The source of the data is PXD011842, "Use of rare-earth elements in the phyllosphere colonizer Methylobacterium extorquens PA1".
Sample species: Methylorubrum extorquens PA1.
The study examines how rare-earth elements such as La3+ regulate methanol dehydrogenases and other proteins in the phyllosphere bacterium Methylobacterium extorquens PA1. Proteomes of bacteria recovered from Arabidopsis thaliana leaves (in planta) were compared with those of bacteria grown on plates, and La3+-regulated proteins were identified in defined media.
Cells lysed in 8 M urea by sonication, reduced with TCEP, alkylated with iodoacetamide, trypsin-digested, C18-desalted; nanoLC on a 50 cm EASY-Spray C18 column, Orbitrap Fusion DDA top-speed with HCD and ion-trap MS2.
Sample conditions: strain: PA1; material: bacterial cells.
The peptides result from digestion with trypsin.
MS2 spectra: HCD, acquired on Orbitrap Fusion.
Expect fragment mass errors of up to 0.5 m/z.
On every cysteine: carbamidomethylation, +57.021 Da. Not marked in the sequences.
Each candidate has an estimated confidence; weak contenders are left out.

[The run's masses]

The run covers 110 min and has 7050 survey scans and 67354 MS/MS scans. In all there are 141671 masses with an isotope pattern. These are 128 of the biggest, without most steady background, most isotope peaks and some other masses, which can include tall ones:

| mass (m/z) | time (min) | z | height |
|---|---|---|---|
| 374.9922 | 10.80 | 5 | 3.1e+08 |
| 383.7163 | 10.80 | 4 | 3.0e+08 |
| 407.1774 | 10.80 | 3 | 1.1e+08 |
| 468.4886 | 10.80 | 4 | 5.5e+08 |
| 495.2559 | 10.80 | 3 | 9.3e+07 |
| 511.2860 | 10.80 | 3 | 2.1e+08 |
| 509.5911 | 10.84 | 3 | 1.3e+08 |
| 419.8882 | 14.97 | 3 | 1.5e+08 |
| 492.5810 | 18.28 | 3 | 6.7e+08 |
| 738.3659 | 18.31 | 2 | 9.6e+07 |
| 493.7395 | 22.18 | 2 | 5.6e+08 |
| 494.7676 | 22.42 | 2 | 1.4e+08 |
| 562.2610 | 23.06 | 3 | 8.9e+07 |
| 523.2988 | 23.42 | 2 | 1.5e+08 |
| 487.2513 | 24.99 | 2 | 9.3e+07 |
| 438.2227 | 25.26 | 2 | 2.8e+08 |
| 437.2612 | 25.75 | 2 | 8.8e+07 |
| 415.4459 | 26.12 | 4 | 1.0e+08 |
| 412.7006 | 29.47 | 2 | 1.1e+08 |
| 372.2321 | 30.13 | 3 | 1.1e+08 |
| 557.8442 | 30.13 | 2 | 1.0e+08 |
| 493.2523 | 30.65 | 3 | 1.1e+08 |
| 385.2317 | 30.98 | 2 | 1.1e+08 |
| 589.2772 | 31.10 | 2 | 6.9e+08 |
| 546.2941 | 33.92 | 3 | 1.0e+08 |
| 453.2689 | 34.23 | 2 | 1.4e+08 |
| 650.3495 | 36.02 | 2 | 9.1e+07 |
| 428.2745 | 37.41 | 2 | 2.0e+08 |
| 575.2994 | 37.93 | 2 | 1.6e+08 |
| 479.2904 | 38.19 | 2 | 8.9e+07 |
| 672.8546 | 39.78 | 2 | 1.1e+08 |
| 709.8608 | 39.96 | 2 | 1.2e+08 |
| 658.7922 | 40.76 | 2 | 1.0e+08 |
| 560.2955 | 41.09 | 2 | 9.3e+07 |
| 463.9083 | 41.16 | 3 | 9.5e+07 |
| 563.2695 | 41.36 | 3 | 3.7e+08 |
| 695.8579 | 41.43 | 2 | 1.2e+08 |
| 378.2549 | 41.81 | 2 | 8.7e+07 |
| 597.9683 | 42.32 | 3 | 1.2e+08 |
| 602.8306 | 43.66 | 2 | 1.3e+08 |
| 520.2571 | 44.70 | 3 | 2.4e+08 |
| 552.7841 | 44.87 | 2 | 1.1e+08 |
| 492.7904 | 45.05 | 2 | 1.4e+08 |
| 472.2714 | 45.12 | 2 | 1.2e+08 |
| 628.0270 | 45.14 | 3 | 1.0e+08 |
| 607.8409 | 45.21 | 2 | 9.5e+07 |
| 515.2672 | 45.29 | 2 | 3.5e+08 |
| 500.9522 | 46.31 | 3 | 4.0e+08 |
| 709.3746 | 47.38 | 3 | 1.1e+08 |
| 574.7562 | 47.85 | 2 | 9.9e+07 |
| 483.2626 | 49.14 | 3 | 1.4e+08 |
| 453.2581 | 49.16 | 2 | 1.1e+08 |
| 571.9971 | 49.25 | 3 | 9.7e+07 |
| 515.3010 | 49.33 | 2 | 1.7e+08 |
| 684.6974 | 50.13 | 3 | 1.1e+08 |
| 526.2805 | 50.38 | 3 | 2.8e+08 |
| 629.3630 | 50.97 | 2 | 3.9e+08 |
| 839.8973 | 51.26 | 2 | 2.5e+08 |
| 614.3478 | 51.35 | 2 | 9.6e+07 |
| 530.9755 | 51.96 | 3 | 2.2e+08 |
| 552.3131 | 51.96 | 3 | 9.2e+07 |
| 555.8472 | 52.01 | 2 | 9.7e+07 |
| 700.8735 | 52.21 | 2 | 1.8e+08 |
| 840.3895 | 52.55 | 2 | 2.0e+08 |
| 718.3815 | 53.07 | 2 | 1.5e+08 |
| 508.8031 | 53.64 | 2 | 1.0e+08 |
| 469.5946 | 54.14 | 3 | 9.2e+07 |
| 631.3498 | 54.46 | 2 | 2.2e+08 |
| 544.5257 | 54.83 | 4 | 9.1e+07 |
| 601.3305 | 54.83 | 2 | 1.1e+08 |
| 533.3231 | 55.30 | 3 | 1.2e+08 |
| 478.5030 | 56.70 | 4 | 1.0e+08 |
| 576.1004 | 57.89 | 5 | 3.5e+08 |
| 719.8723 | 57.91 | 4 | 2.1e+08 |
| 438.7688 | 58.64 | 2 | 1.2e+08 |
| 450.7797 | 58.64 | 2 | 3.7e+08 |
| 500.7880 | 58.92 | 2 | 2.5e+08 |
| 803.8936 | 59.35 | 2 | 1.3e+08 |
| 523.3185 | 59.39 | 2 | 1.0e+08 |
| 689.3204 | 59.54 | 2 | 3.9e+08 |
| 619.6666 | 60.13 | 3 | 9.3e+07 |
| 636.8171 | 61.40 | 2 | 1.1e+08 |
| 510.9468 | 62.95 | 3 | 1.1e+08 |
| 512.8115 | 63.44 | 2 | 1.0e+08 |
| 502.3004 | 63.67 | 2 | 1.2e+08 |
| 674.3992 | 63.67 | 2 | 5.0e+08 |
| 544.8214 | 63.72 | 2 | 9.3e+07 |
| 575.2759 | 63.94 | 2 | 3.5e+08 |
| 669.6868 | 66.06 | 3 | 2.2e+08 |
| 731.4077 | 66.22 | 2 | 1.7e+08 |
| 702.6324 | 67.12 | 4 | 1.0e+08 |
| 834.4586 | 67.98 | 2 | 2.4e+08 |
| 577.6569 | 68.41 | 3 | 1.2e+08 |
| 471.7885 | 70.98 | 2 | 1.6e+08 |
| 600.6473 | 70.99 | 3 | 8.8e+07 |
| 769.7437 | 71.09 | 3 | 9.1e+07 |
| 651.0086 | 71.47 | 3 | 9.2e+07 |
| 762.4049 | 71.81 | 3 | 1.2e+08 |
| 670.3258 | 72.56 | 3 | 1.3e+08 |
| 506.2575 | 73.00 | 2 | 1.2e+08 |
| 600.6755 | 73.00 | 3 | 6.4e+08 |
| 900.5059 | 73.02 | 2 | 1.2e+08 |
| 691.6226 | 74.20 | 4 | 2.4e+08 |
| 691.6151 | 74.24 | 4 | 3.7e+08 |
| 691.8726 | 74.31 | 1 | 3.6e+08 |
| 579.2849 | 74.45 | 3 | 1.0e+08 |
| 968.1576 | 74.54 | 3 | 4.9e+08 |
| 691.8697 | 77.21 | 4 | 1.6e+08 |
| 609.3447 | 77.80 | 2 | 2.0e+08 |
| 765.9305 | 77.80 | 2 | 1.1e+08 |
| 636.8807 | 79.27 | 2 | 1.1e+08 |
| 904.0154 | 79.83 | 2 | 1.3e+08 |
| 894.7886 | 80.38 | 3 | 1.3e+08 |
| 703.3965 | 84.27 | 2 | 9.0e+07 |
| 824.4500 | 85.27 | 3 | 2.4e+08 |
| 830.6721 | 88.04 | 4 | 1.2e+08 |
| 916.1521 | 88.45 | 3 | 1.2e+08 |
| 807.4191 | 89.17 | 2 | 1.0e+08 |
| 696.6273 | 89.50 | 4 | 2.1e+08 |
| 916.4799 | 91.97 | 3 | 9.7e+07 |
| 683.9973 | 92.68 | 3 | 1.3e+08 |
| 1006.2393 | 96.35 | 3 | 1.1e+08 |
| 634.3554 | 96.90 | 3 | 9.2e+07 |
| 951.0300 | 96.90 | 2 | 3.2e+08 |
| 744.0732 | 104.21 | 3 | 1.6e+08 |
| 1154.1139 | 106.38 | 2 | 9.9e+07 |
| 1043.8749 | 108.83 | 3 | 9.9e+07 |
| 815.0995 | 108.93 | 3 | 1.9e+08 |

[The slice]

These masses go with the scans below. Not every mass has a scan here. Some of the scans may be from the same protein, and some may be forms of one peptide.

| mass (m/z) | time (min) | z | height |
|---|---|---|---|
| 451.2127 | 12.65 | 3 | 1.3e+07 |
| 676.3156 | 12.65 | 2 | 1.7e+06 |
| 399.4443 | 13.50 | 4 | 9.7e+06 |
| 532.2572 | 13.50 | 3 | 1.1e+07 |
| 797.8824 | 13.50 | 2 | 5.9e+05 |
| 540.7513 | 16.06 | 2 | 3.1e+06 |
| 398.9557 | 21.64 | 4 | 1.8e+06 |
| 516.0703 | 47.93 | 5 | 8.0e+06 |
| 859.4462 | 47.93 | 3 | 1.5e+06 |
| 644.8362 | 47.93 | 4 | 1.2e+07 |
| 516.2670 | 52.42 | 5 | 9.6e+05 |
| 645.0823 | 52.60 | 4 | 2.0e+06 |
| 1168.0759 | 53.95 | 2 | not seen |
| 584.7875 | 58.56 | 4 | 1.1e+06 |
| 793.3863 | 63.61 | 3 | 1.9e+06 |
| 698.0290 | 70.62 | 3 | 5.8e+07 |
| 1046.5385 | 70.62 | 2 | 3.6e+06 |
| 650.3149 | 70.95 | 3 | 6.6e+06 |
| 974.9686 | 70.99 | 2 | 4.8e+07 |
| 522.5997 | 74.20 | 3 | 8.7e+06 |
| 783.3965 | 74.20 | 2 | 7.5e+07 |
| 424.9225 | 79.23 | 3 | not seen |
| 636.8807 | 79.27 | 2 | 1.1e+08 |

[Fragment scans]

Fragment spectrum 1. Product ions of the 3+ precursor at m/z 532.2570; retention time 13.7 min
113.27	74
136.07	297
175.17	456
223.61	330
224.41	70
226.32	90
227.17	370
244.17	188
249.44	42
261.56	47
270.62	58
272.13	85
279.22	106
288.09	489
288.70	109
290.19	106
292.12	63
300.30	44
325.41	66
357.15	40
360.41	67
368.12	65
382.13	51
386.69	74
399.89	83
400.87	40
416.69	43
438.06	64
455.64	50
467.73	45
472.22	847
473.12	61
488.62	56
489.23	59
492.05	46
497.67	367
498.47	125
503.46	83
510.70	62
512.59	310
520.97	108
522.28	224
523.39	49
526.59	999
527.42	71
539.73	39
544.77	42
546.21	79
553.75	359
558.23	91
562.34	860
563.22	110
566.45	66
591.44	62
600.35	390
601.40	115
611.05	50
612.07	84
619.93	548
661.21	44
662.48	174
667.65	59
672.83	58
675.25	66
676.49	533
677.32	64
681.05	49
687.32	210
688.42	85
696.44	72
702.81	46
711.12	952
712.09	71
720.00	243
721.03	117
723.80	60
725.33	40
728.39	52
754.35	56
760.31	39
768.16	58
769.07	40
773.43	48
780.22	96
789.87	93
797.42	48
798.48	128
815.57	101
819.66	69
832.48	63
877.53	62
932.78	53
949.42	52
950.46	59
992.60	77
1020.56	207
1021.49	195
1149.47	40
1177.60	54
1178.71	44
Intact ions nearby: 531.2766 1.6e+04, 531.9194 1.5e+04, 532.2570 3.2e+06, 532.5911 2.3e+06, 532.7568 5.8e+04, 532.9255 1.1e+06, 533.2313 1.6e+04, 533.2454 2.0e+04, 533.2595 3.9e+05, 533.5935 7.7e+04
Candidates:
1. SRIDQYQEERDR, probability 0.99
Source protein: Cyclic nucleotide-binding domain-containing protein (eshA, A0A1P8QJB3, Methylorubrum extorquens)
Fragment ions: 136.07 [immonium Y]; 175.17 [y1]; 223.61 [y3++]; 227.17 [b2-NH3]; 244.17 [b2]; 272.13 [y2-H2O]; 288.09 [y4++]; 290.19 [y2]; 416.69 [y6++]; 472.22 [b4]; 473.12 [b4 isotope]; 503.46 [y11+++]; 526.59 [p-H2O+++]; 558.23 [y4-NH3]; 562.34 [y8++]; 600.35 [b5]; 601.40 [b5 isotope]; 619.93 [y9++]; 676.49 [y10++]; 687.32 [y5-NH3]; 688.42 [y5-NH3 isotope]; 711.12 [b11++]; 832.48 [y6]; 1020.56 [b8]; 1149.47 [b9]

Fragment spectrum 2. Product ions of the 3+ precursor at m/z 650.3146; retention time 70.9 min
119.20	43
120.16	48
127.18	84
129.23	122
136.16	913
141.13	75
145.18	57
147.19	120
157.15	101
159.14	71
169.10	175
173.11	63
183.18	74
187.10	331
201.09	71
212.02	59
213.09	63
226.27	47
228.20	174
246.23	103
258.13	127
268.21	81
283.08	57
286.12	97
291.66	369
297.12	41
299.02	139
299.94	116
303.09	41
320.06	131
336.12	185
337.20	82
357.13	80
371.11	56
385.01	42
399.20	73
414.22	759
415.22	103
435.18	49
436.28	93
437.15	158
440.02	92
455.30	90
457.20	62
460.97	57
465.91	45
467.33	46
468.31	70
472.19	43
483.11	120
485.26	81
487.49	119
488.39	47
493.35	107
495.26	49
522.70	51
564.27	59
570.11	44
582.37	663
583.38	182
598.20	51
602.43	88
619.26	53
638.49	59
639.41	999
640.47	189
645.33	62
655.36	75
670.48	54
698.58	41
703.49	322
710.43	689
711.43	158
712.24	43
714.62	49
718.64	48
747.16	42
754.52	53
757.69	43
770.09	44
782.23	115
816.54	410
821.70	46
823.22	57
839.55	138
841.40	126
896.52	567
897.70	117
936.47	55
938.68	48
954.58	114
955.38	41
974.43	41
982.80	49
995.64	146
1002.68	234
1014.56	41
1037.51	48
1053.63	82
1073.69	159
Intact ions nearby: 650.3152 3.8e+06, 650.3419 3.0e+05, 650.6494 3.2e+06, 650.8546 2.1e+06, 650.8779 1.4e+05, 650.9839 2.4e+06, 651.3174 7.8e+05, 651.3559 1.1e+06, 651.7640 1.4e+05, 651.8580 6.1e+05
Candidates:
1. GDYFGDDALVGEAGPAPAVK, probability 0.99
Source protein: Cyclic nucleotide-binding domain-containing protein (eshA, A0A1P8QJB3, Methylorubrum extorquens)
Fragment ions: 120.16 [immonium F]; 136.16 [immonium Y]; 147.19 [y1]; 159.14 [y3++]; 173.11 [b2]; 228.20 [y2-H2O]; 246.23 [y2]; 291.66 [y6++]; 336.12 [b3]; 414.22 [y4]; 415.22 [y4 isotope]; 467.33 [y5-H2O]; 468.31 [y5-NH3]; 483.11 [b4]; 485.26 [y5]; 582.37 [y6]; 583.38 [y6 isotope]; 639.41 [y7]; 640.47 [y7 isotope]; 655.36 [b6]; 710.43 [y8]; 711.43 [y8 isotope]; 839.55 [y9]; 841.40 [b8]; 896.52 [y10]; 897.70 [y10 isotope]; 936.47 [b9-H2O]; 995.64 [y11]

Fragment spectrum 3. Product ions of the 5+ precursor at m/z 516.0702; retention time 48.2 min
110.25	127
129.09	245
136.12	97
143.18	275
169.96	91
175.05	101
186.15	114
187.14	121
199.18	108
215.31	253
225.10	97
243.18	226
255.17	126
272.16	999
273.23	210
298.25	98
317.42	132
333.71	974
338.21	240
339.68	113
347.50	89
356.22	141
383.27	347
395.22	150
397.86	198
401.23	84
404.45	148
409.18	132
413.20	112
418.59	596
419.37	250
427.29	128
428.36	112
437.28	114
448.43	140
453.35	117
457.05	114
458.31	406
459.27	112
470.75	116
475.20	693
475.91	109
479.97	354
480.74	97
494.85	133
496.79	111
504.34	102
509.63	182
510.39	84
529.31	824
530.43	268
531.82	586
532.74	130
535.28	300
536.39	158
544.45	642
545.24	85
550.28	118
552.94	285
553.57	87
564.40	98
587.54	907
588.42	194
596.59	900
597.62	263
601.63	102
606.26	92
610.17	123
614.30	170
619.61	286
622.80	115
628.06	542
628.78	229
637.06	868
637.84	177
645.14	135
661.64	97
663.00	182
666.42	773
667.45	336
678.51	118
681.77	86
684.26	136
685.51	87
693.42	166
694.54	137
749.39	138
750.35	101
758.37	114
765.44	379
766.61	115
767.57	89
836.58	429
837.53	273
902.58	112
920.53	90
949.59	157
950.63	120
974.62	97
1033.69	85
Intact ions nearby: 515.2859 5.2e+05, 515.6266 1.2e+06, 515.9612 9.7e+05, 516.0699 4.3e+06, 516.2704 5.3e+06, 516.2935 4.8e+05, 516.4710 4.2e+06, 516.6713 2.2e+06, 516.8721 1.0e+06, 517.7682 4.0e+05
Candidates:
1. LKGHTNSYGEQGIELLAVHAGEPR, probability 0.99
Source protein: Cyclic nucleotide-binding domain-containing protein (eshA, A0A1P8QJB3, Methylorubrum extorquens)
Fragment ions: 110.25 [immonium H]; 136.12 [immonium Y]; 255.17 [y2-NH3]; 272.16 [y2]; 333.71 [y6++]; 383.27 [y7++ or y3-H2O]; 401.23 [y3]; 458.31 [y4]; 459.27 [y4 isotope]; 479.97 [b9++]; 529.31 [y5]; 530.43 [y5 isotope]; 531.82 [y10++]; 544.45 [b10++]; 596.59 [y11++]; 628.06 [b12-H2O++]; 637.06 [b12++]; 666.42 [y6]; 667.45 [y6 isotope]; 693.42 [b13++]; 765.44 [y7]; 766.61 [y7 isotope]; 836.58 [y8]; 837.53 [y8 isotope]; 949.59 [y9]; 950.63 [y9 isotope]

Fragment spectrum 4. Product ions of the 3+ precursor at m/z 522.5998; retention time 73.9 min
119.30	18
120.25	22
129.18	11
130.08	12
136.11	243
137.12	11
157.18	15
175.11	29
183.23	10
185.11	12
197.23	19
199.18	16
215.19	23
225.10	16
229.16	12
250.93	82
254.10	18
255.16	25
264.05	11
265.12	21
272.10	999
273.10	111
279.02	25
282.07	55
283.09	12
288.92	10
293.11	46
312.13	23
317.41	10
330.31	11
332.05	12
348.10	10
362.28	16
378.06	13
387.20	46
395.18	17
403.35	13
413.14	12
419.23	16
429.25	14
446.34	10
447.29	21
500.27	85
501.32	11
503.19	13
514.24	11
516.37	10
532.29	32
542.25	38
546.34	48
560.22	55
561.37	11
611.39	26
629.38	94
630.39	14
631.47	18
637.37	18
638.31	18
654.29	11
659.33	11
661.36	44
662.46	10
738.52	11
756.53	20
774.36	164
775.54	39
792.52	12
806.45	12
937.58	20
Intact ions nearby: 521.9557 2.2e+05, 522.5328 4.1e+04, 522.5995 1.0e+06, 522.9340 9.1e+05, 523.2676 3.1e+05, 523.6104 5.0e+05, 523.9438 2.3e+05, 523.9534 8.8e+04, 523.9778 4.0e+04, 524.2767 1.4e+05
Candidates:
1. LPTTFVDYEIDPR, probability 0.99
Source protein: Cyclic nucleotide-binding domain-containing protein (eshA, A0A1P8QJB3, Methylorubrum extorquens)
Fragment ions: 136.11 [immonium Y]; 175.11 [y1]; 250.93 [y4++]; 255.16 [y2-NH3]; 272.10 [y2]; 312.13 [b3]; 387.20 [y3]; 500.27 [y4]; 501.32 [y4 isotope]; 532.29 [a5]; 542.25 [b5-H2O]; 560.22 [b5]; 561.37 [b5 isotope]; 611.39 [y5-H2O]; 629.38 [y5]; 630.39 [y5 isotope]; 774.36 [b7]; 775.54 [b7 isotope]; 937.58 [b8]

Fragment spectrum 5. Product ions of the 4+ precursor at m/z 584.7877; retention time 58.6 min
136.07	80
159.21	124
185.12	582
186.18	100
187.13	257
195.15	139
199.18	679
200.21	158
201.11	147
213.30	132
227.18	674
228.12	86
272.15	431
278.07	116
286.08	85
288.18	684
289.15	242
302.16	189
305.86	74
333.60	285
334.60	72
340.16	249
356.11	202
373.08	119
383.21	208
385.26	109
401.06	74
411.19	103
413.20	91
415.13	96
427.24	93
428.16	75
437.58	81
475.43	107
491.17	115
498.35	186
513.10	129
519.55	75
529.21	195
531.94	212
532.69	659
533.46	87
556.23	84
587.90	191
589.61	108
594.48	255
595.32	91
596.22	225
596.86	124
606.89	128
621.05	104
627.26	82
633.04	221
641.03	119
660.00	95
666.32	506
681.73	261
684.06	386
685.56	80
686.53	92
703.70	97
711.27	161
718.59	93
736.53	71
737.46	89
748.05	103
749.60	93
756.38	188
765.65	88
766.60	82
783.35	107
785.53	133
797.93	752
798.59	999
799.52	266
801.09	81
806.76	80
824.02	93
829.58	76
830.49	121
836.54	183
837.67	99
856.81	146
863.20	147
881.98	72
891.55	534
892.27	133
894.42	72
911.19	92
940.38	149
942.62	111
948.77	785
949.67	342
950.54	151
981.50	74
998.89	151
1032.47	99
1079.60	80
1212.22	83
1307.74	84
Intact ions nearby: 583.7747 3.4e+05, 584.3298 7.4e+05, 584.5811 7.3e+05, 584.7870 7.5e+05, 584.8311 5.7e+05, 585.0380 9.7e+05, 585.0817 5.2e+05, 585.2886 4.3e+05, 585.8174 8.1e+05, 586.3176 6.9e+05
Relative to scan 3, the neutral mass is about 240.19 Da lighter. Shared peaks include scan 3's y2, y3, y5, y6, y8, y10++ and y11++.
Candidates:
1. GHTN(deam)SYGEQGIELLAVHAGEPR, probability 0.95
Source protein: Cyclic nucleotide-binding domain-containing protein (eshA, A0A1P8QJB3, Methylorubrum extorquens)
Fragment ions: 136.07 [immonium Y]; 195.15 [b2]; 272.15 [y2]; 278.07 [b3-H2O]; 401.06 [y3]; 411.19 [b4]; 475.43 [y9++]; 498.35 [b5]; 529.21 [y5]; 531.94 [y10++]; 596.22 [y11++]; 666.32 [y6]; 736.53 [y14-H2O++]; 829.58 [y16-H2O++]; 836.54 [y8]; 837.67 [y8 isotope]; 1032.47 [b10]

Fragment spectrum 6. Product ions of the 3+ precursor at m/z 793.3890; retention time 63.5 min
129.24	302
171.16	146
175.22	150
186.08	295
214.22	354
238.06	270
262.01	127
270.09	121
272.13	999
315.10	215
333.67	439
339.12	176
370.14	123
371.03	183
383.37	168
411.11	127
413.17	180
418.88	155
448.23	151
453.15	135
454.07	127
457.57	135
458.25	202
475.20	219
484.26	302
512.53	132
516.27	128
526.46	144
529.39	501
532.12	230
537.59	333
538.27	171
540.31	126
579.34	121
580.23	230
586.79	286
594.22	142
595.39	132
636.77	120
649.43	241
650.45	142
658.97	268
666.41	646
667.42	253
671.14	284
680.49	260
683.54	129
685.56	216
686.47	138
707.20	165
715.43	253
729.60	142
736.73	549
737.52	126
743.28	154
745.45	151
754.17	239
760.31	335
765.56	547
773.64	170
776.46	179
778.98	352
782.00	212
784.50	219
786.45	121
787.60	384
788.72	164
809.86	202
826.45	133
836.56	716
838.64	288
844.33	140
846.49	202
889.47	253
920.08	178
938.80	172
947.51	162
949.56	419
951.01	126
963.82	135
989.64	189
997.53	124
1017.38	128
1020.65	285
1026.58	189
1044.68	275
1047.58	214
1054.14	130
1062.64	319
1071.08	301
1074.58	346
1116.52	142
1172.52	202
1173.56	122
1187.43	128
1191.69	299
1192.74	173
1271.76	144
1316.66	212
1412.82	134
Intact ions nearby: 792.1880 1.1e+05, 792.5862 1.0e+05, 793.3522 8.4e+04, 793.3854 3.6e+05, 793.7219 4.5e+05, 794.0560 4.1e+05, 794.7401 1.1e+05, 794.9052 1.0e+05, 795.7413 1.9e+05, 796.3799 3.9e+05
Candidates:
1. (carb)-GHTNSYGEQGIELLAVHAGEPR, probability 0.40
Source protein: Cyclic nucleotide-binding domain-containing protein (eshA, A0A1P8QJB3, Methylorubrum extorquens), if the peptide is right
Fragment ions: 175.22 [y1]; 238.06 [b2]; 272.13 [y2]; 333.67 [y6++]; 339.12 [b3]; 383.37 [y7++ or y3-H2O]; 418.88 [y8++]; 453.15 [b4]; 458.25 [y4]; 529.39 [y5]; 537.59 [b10++]; 540.31 [b5]; 594.22 [b11++]; 658.97 [b12++]; 666.41 [y6]; 667.42 [y6 isotope]; 715.43 [b13++]; 745.45 [y14++]; 760.31 [b7]; 765.56 [y7]; 787.60 [p-H2O+++]; 809.86 [y15++]; 836.56 [y8]; 838.64 [y16++]; 889.47 [b8]; 920.08 [y17++]; 949.56 [y9]; 963.82 [y18++]; 989.64 [b19++]; 1017.38 [b9]; 1020.65 [y19++]; 1044.68 [y10-H2O]; 1054.14 [b20++]; 1062.64 [y10]; 1071.08 [y20++]; 1074.58 [b10]; 1187.43 [b11]; 1191.69 [y11]; 1192.74 [y11 isotope]; 1316.66 [b12]

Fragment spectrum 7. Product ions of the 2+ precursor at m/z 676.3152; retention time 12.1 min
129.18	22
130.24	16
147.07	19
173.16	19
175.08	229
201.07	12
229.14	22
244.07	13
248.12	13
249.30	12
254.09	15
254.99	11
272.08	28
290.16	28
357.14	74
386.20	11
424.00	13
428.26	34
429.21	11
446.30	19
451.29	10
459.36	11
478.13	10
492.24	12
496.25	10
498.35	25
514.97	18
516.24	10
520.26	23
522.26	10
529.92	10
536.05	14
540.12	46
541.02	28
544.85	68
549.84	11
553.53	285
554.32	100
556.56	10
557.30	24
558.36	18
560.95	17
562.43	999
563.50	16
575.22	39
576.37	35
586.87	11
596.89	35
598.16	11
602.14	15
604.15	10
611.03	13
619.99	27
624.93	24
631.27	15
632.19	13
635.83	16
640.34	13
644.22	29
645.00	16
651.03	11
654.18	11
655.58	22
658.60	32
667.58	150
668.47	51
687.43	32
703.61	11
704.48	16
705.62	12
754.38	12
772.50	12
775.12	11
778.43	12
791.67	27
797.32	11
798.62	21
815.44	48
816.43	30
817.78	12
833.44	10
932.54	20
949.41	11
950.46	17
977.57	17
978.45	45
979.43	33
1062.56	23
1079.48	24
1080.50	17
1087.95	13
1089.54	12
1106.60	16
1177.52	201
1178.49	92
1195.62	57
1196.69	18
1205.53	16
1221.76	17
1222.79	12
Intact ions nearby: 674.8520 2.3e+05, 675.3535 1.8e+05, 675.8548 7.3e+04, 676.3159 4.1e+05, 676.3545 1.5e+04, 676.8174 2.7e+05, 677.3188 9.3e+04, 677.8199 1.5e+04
Compared with scan 1, this peptide measures about 243.13 Da lighter. Shared peaks include that scan's y1, y2 and y8++. Shifted by that mass, divided by the ion's charge: that scan's b4 to 229.14 (b2 here), b5 to 357.14 (b3 here), y9++ to 498.35 (y7++ here).
Candidates:
1. IDQYQEERDR, probability 0.99
Source protein: Cyclic nucleotide-binding domain-containing protein (eshA, A0A1P8QJB3, Methylorubrum extorquens)
Fragment ions: 175.08 [y1]; 229.14 [b2]; 272.08 [y2-H2O]; 290.16 [y2]; 357.14 [b3]; 428.26 [y3-H2O]; 498.35 [y7++]; 520.26 [b4]; 553.53 [y8-H2O++]; 557.30 [y4-H2O]; 562.43 [y8++]; 575.22 [y4]; 667.58 [p-H2O++]; 978.45 [y7-NH3]; 979.43 [y7-NH3 isotope]; 1062.56 [b8]; 1177.52 [b9]; 1178.49 [b9 isotope]

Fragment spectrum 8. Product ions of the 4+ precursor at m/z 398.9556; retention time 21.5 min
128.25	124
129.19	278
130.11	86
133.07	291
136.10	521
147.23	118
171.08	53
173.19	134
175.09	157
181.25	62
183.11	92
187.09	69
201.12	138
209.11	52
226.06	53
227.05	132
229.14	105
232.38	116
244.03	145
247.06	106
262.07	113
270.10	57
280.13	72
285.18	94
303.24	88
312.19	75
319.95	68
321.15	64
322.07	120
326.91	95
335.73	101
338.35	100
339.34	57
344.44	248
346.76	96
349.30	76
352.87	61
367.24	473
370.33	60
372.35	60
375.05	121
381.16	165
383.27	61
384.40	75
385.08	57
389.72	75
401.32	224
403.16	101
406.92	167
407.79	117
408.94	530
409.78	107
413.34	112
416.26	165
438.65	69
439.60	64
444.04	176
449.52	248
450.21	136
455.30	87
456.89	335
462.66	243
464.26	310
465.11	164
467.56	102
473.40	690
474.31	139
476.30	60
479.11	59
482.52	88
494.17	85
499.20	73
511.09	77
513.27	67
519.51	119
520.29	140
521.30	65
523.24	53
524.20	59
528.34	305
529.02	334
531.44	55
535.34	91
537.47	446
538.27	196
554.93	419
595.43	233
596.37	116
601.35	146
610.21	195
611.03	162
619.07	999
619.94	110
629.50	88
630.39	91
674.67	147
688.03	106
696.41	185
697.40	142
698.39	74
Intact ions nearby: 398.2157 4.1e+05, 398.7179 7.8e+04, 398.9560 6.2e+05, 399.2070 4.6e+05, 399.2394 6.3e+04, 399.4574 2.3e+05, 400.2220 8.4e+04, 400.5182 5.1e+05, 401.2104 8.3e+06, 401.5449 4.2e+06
Relative to scan 7, the neutral mass is about 241.18 Da heavier. Recurring here: that scan's b2 and b4. Moved by the same mass, divided by the ion's charge: scan 7's y1 to 416.26 (y3 here), y2 to 531.44 (y4 here), y7++ to 619.07 (y9++ here).
Candidates:
1. IDQYQEERDRLK, probability 0.99
Source protein: Cyclic nucleotide-binding domain-containing protein (eshA, A0A1P8QJB3, Methylorubrum extorquens)
Fragment ions: 136.10 [immonium Y]; 147.23 [y1]; 201.12 [a2]; 229.14 [b2]; 408.94 [y6++]; 416.26 [y3]; 473.40 [y7++]; 513.27 [y4-H2O]; 520.29 [b4]; 521.30 [b4 isotope]; 531.44 [y4]; 537.47 [y8++]; 619.07 [y9++]

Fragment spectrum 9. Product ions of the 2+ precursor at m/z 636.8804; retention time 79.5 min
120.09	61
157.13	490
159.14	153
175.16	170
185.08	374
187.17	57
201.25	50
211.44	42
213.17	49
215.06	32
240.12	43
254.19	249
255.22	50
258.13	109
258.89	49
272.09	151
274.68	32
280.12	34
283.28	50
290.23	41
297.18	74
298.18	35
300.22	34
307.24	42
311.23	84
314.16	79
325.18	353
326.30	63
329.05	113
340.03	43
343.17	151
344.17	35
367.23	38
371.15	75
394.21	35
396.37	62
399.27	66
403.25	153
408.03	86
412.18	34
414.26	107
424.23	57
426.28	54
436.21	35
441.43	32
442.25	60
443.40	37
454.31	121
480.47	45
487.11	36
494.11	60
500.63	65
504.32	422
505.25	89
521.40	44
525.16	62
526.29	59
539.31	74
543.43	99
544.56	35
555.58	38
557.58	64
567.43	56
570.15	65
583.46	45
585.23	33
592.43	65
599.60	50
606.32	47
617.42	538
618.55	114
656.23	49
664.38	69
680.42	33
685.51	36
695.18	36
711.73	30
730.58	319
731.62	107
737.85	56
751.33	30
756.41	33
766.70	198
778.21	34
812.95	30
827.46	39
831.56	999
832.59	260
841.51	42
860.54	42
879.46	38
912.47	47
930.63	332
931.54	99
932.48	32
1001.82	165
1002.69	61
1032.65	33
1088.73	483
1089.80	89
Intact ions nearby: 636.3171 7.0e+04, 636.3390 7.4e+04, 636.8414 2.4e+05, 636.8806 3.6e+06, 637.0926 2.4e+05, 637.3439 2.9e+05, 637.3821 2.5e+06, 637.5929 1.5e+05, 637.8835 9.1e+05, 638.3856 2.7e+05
Candidates:
1. ALSAVTLLTLDR, probability 0.99
Source protein: Cyclic nucleotide-binding domain-containing protein (eshA, A0A1P8QJB3, Methylorubrum extorquens)
Fragment ions: 157.13 [a2 or y1-H2O]; 175.16 [y1]; 185.08 [b2]; 254.19 [b3-H2O]; 272.09 [b3 or y2-H2O]; 290.23 [y2]; 325.18 [b4-H2O]; 343.17 [b4]; 403.25 [y3]; 414.26 [a5]; 424.23 [b5-H2O]; 442.25 [b5]; 504.32 [y4]; 505.25 [y4 isotope]; 543.43 [b6]; 544.56 [b6 isotope]; 617.42 [y5]; 618.55 [y5 isotope]; 730.58 [y6]; 731.62 [y6 isotope]; 831.56 [y7]; 832.59 [y7 isotope]; 930.63 [y8]; 931.54 [y8 isotope]; 1001.82 [y9]; 1002.69 [y9 isotope]; 1088.73 [y10]; 1089.80 [y10 isotope]

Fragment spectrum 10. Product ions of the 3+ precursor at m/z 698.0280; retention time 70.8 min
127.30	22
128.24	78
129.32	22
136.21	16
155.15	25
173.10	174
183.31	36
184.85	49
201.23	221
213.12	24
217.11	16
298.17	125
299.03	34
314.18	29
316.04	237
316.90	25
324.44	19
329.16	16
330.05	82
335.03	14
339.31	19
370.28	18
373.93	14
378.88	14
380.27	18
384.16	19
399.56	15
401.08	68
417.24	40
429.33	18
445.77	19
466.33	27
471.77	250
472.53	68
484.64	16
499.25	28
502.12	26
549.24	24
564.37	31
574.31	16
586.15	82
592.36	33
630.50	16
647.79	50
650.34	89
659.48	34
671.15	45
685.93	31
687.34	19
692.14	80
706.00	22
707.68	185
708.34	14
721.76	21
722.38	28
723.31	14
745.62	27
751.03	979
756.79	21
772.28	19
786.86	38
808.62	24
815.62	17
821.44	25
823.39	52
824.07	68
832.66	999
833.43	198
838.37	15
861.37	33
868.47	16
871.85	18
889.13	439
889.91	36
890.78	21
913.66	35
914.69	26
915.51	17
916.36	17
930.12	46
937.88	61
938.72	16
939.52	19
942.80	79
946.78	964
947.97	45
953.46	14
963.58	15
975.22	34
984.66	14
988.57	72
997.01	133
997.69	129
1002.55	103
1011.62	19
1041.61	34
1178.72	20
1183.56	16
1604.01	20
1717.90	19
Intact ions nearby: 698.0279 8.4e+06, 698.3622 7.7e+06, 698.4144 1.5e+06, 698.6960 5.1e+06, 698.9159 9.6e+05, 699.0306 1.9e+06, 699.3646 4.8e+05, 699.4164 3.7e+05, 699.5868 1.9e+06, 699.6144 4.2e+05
Candidates:
1. VTDLYSNEIDQLREQIR, probability 0.99
Source protein: Cyclic nucleotide-binding domain-containing protein (eshA, A0A1P8QJB3, Methylorubrum extorquens)
Fragment ions: 173.10 [a2]; 183.31 [b2-H2O]; 201.23 [b2]; 298.17 [b3-H2O]; 316.04 [b3]; 471.77 [y7++]; 564.37 [a5]; 586.15 [y9++]; 592.36 [b5]; 650.34 [y10++]; 707.68 [y11++]; 751.03 [y12++]; 832.66 [y13++]; 889.13 [y14++]; 942.80 [y7]; 946.78 [y15++]; 997.01 [y16++]

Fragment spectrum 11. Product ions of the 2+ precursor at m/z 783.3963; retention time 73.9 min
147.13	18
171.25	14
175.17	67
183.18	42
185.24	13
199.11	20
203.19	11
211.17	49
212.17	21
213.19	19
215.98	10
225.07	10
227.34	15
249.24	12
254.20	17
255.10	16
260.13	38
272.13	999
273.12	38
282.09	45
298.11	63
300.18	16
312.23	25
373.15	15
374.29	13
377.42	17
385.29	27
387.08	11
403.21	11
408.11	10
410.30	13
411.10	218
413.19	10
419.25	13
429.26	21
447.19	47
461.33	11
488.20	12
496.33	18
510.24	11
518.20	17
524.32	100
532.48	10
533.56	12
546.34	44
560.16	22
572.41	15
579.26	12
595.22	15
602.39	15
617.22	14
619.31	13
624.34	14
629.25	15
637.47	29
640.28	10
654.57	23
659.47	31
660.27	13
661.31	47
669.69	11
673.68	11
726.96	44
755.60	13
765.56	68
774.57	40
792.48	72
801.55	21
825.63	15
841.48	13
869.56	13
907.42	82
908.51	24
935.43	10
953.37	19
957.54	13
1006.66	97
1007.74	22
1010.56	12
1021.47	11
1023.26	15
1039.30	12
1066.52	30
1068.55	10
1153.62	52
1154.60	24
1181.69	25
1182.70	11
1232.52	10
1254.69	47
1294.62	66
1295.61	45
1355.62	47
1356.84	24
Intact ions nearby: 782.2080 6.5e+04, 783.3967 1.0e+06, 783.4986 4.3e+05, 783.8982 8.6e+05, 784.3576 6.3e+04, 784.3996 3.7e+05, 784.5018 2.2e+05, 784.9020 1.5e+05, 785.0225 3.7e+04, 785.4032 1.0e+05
Same neutral mass as scan 4, at another charge and at about the same time. Shared peaks include that scan's b3, y1 and y2.
Candidates:
1. LPTTFVDYEIDPR, probability 0.99
Source protein: Cyclic nucleotide-binding domain-containing protein (eshA, A0A1P8QJB3, Methylorubrum extorquens)
Fragment ions: 175.17 [y1]; 183.18 [a2]; 211.17 [b2]; 272.13 [y2]; 312.23 [b3]; 385.29 [a4]; 659.47 [b6]; 726.96 [y12++]; 792.48 [y6]; 907.42 [y7]; 908.51 [y7 isotope]; 1006.66 [y8]; 1007.74 [y8 isotope]; 1066.52 [b9]; 1153.62 [y9]; 1154.60 [y9 isotope]; 1254.69 [y10]; 1294.62 [b11]; 1295.61 [b11 isotope]; 1355.62 [y11]

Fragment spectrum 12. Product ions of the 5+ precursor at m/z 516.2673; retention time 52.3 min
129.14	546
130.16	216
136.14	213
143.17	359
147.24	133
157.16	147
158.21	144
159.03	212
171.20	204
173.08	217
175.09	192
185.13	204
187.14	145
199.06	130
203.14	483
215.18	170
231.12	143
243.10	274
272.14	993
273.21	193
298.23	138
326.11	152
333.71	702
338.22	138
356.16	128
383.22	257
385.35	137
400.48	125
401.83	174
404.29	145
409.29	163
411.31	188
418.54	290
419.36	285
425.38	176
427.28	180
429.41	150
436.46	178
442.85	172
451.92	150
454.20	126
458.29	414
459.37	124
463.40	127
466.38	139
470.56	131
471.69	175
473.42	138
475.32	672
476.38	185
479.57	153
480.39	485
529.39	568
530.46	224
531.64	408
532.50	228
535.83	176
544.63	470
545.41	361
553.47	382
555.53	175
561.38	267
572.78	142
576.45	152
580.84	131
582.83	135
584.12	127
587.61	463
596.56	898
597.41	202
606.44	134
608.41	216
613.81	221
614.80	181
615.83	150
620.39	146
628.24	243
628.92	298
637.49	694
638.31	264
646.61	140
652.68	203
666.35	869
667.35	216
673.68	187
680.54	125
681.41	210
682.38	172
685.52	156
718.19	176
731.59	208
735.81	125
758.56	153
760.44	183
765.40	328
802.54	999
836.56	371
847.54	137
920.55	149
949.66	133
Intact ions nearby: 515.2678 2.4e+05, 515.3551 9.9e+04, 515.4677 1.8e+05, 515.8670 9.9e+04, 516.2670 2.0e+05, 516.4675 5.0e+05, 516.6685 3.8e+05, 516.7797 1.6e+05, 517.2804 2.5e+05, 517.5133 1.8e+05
Candidates:
1. LKGHTN(deam)SYGEQGIELLAVHAGEPR, probability 0.45
2. LKGHTNSYGEQ(deam)GIELLAVHAGEPR, probability 0.30
Localization is not certain.
Source protein: Cyclic nucleotide-binding domain-containing protein (eshA, A0A1P8QJB3, Methylorubrum extorquens), if the peptide is right
Fragment ions (best match): 136.14 [immonium Y]; 175.09 [y1]; 272.14 [y2]; 333.71 [y6++]; 451.92 [b8++]; 458.29 [y4]; 459.37 [y4 isotope]; 475.32 [y9++]; 480.39 [b9++]; 529.39 [y5]; 530.46 [y5 isotope]; 596.56 [y11++]; 637.49 [b12++]; 666.35 [y6]; 667.35 [y6 isotope]; 681.41 [y13++ or y19+++]; 758.56 [b14++]; 765.40 [y7]; 836.56 [y8]; 949.66 [y9]

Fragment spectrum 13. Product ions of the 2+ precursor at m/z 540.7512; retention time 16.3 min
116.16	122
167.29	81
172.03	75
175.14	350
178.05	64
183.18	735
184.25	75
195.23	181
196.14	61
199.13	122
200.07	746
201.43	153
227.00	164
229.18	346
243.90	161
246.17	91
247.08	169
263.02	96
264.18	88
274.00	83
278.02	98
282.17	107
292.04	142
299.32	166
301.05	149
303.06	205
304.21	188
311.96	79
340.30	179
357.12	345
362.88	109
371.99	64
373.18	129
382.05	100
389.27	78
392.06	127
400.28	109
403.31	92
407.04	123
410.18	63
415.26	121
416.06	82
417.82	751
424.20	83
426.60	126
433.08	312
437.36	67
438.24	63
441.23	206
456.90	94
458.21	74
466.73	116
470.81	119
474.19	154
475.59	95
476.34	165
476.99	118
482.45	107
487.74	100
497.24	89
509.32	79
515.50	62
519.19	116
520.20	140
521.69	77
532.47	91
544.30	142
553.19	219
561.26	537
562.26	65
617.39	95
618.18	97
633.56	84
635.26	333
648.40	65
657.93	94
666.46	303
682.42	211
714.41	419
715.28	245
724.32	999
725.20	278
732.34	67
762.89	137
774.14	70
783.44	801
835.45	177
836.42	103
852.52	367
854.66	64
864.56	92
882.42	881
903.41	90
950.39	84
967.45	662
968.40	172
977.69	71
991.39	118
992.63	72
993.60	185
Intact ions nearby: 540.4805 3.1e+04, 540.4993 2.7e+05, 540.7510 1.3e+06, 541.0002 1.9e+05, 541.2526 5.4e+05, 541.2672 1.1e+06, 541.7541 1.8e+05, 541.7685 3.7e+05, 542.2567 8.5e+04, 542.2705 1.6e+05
Against scan 7, the neutral mass is about 271.13 Da lighter. Recurring here: that scan's b2, b3, b4 and y1. Moved by the same mass, divided by the ion's charge: scan 7's y4 to 304.21 (y2 here), y7++ to 362.88 (y5++ here).
Candidates:
1. IDQYQEER, probability 0.99
Source protein: Cyclic nucleotide-binding domain-containing protein (eshA, A0A1P8QJB3, Methylorubrum extorquens)
Fragment ions: 175.14 [y1]; 229.18 [b2]; 304.21 [y2]; 357.12 [b3]; 362.88 [y5++]; 433.08 [y3]; 520.20 [b4]; 561.26 [y4]; 562.26 [y4 isotope]; 648.40 [b5]; 724.32 [y5]; 725.20 [y5 isotope]; 852.52 [y6]; 950.39 [y7-NH3]; 967.45 [y7]; 968.40 [y7 isotope]

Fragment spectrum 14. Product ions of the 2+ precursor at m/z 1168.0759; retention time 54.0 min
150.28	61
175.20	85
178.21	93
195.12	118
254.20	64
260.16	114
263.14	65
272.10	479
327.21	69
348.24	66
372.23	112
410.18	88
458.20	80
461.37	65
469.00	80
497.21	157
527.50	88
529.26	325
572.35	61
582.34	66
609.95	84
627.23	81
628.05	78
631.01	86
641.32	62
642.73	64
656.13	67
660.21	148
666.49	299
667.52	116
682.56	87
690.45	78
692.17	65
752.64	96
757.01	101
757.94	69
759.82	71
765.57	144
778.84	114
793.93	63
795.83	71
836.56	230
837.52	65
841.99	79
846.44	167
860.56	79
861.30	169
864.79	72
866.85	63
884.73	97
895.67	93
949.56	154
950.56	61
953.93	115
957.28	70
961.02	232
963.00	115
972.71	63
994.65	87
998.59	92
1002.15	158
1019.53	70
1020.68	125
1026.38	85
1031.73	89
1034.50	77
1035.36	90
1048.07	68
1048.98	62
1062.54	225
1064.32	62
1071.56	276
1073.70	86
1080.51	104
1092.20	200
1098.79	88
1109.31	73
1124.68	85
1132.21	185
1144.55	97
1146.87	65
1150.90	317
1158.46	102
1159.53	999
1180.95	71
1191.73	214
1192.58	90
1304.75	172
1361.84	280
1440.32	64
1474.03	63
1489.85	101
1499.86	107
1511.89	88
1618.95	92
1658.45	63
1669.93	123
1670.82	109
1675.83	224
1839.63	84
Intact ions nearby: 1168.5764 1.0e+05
Relative to scan 5, this peptide measures about 0.98 Da lighter. Recurring here: scan 5's b2, y2, y5, y6 and y8.
Candidates:
1. GHTNSYGEQGIELLAVHAGEPR, probability 0.99
Source protein: Cyclic nucleotide-binding domain-containing protein (eshA, A0A1P8QJB3, Methylorubrum extorquens)
Fragment ions: 175.20 [y1]; 195.12 [b2]; 254.20 [y2-H2O]; 272.10 [y2]; 410.18 [b4]; 458.20 [y4]; 497.21 [b5]; 529.26 [y5]; 660.21 [b6]; 666.49 [y6]; 667.52 [y6 isotope]; 765.57 [y7]; 836.56 [y8]; 837.52 [y8 isotope]; 846.44 [b8]; 949.56 [y9]; 950.56 [y9 isotope]; 957.28 [b9-NH3]; 1020.68 [y19++]; 1062.54 [y10]; 1144.55 [b11]; 1159.53 [p-H2O++]; 1191.73 [y11]; 1192.58 [y11 isotope]; 1304.75 [y12]; 1361.84 [y13]; 1489.85 [y14]; 1499.86 [b14]; 1618.95 [y15]; 1669.93 [b16]; 1670.82 [b16 isotope]; 1675.83 [y16]

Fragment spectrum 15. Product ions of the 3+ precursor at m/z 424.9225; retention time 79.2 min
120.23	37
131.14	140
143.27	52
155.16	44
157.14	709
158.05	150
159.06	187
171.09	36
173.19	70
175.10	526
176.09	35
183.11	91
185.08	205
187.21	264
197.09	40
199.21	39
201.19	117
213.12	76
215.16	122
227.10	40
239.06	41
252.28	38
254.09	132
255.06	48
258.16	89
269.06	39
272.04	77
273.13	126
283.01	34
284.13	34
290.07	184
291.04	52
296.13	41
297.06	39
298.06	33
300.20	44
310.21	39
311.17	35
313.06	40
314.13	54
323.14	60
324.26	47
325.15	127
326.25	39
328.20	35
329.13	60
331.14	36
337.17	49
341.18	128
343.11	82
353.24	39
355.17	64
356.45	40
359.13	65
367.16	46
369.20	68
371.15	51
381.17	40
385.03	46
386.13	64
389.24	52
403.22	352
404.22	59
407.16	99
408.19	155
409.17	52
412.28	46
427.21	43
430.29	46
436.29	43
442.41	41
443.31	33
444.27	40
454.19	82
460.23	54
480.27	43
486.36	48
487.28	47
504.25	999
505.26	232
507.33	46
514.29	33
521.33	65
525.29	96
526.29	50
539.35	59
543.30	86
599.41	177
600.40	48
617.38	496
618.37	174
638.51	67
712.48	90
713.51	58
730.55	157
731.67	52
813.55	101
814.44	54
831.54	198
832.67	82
The same neutral mass as scan 9, at another charge and at about the same time. Shared peaks include scan 9's b6, y1, y2, y3, y4, y5, y6 and y7.
Candidates:
1. ALSAVTLLTLDR, probability 0.99
Source protein: Cyclic nucleotide-binding domain-containing protein (eshA, A0A1P8QJB3, Methylorubrum extorquens)
Fragment ions: 157.14 [a2 or y1-H2O]; 175.10 [y1]; 185.08 [b2]; 254.09 [b3-H2O]; 273.13 [y2-NH3]; 290.07 [y2]; 325.15 [b4-H2O]; 343.11 [b4]; 403.22 [y3]; 404.22 [y3 isotope]; 504.25 [y4]; 505.26 [y4 isotope]; 525.29 [b6-H2O]; 543.30 [b6]; 599.41 [y5-H2O]; 617.38 [y5]; 618.37 [y5 isotope]; 730.55 [y6]; 731.67 [y6 isotope]; 831.54 [y7]; 832.67 [y7 isotope]

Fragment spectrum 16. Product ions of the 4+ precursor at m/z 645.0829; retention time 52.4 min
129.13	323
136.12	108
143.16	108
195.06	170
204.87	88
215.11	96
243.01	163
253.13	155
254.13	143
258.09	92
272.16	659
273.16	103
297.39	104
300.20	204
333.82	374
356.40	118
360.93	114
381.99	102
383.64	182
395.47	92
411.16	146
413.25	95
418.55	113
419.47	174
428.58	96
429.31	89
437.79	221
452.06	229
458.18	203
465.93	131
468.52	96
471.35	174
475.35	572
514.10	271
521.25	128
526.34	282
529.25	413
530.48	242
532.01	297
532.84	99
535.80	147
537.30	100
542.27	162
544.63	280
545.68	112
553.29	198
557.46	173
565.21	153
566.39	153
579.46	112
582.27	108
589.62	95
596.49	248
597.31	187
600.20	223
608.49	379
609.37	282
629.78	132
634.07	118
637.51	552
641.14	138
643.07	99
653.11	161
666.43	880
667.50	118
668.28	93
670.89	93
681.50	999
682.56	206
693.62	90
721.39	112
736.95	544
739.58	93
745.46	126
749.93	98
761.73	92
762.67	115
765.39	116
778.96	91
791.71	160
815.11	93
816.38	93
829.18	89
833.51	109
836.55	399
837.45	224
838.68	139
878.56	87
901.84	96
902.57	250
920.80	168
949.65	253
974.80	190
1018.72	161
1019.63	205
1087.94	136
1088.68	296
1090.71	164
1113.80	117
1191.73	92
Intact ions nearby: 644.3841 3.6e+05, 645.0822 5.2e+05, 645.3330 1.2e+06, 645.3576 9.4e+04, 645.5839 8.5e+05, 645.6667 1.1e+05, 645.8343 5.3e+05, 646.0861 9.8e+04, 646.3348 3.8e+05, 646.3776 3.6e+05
Against scan 3, the neutral mass is about 0.99 Da heavier. Recurring here: scan 3's b12++, y2, y5, y6, y6++, y8 and y9.
Candidates:
1. LKGHTN(deam)SYGEQGIELLAVHAGEPR, probability 0.90
Source protein: Cyclic nucleotide-binding domain-containing protein (eshA, A0A1P8QJB3, Methylorubrum extorquens)
Fragment ions: 136.12 [immonium Y]; 272.16 [y2]; 333.82 [y6++]; 452.06 [b8++]; 475.35 [y9++]; 529.25 [y5]; 637.51 [b12++]; 653.11 [y12++]; 666.43 [y6]; 667.50 [y6 isotope]; 681.50 [y13++]; 745.46 [y14++]; 815.11 [b15++]; 836.55 [y8]; 837.45 [y8 isotope]; 902.57 [b8]; 949.65 [y9]; 1088.68 [b10]; 1191.73 [y11]

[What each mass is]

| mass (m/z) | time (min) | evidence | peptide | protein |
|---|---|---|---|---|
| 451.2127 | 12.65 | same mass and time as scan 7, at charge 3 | IDQYQEERDR | eshA |
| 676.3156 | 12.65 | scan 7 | IDQYQEERDR | eshA |
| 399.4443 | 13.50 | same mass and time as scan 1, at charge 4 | SRIDQYQEERDR | eshA |
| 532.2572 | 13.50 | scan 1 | SRIDQYQEERDR | eshA |
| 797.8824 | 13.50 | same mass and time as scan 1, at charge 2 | SRIDQYQEERDR | eshA |
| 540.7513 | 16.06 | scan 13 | IDQYQEER | eshA |
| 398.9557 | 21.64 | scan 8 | IDQYQEERDRLK | eshA |
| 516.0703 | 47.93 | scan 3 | LKGHTNSYGEQGIELLAVHAGEPR | eshA |
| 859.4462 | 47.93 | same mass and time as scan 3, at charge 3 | LKGHTNSYGEQGIELLAVHAGEPR | eshA |
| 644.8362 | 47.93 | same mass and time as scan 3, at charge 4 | LKGHTNSYGEQGIELLAVHAGEPR | eshA |
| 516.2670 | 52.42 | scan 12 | LKGHTN(deam)SYGEQGIELLAVHAGEPR (only a guess) | eshA, if the peptide is right |
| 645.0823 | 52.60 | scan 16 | LKGHTN(deam)SYGEQGIELLAVHAGEPR | eshA |
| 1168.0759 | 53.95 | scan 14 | GHTNSYGEQGIELLAVHAGEPR | eshA |
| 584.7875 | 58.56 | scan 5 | GHTN(deam)SYGEQGIELLAVHAGEPR | eshA |
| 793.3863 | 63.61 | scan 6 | (carb)-GHTNSYGEQGIELLAVHAGEPR (only a guess) | eshA, if the peptide is right |
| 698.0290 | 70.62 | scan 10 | VTDLYSNEIDQLREQIR | eshA |
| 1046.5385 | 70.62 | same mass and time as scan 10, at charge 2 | VTDLYSNEIDQLREQIR | eshA |
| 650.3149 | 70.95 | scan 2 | GDYFGDDALVGEAGPAPAVK | eshA |
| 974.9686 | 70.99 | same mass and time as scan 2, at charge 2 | GDYFGDDALVGEAGPAPAVK | eshA |
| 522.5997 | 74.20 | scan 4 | LPTTFVDYEIDPR | eshA |
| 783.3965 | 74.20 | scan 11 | LPTTFVDYEIDPR | eshA |
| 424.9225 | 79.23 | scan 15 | ALSAVTLLTLDR | eshA |
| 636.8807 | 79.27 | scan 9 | ALSAVTLLTLDR | eshA |

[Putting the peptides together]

- Scans 1, 2, 3, 4, 5, 7, 8, 9, 10, 11, 13, 14, 15 and 16: 10 peptides of Cyclic nucleotide-binding domain-containing protein (eshA, A0A1P8QJB3, Methylorubrum extorquens). These scans cover residues 149-180, 190-238 and 255-271 of its 463 residues. Scans 6 and 12 may belong here too.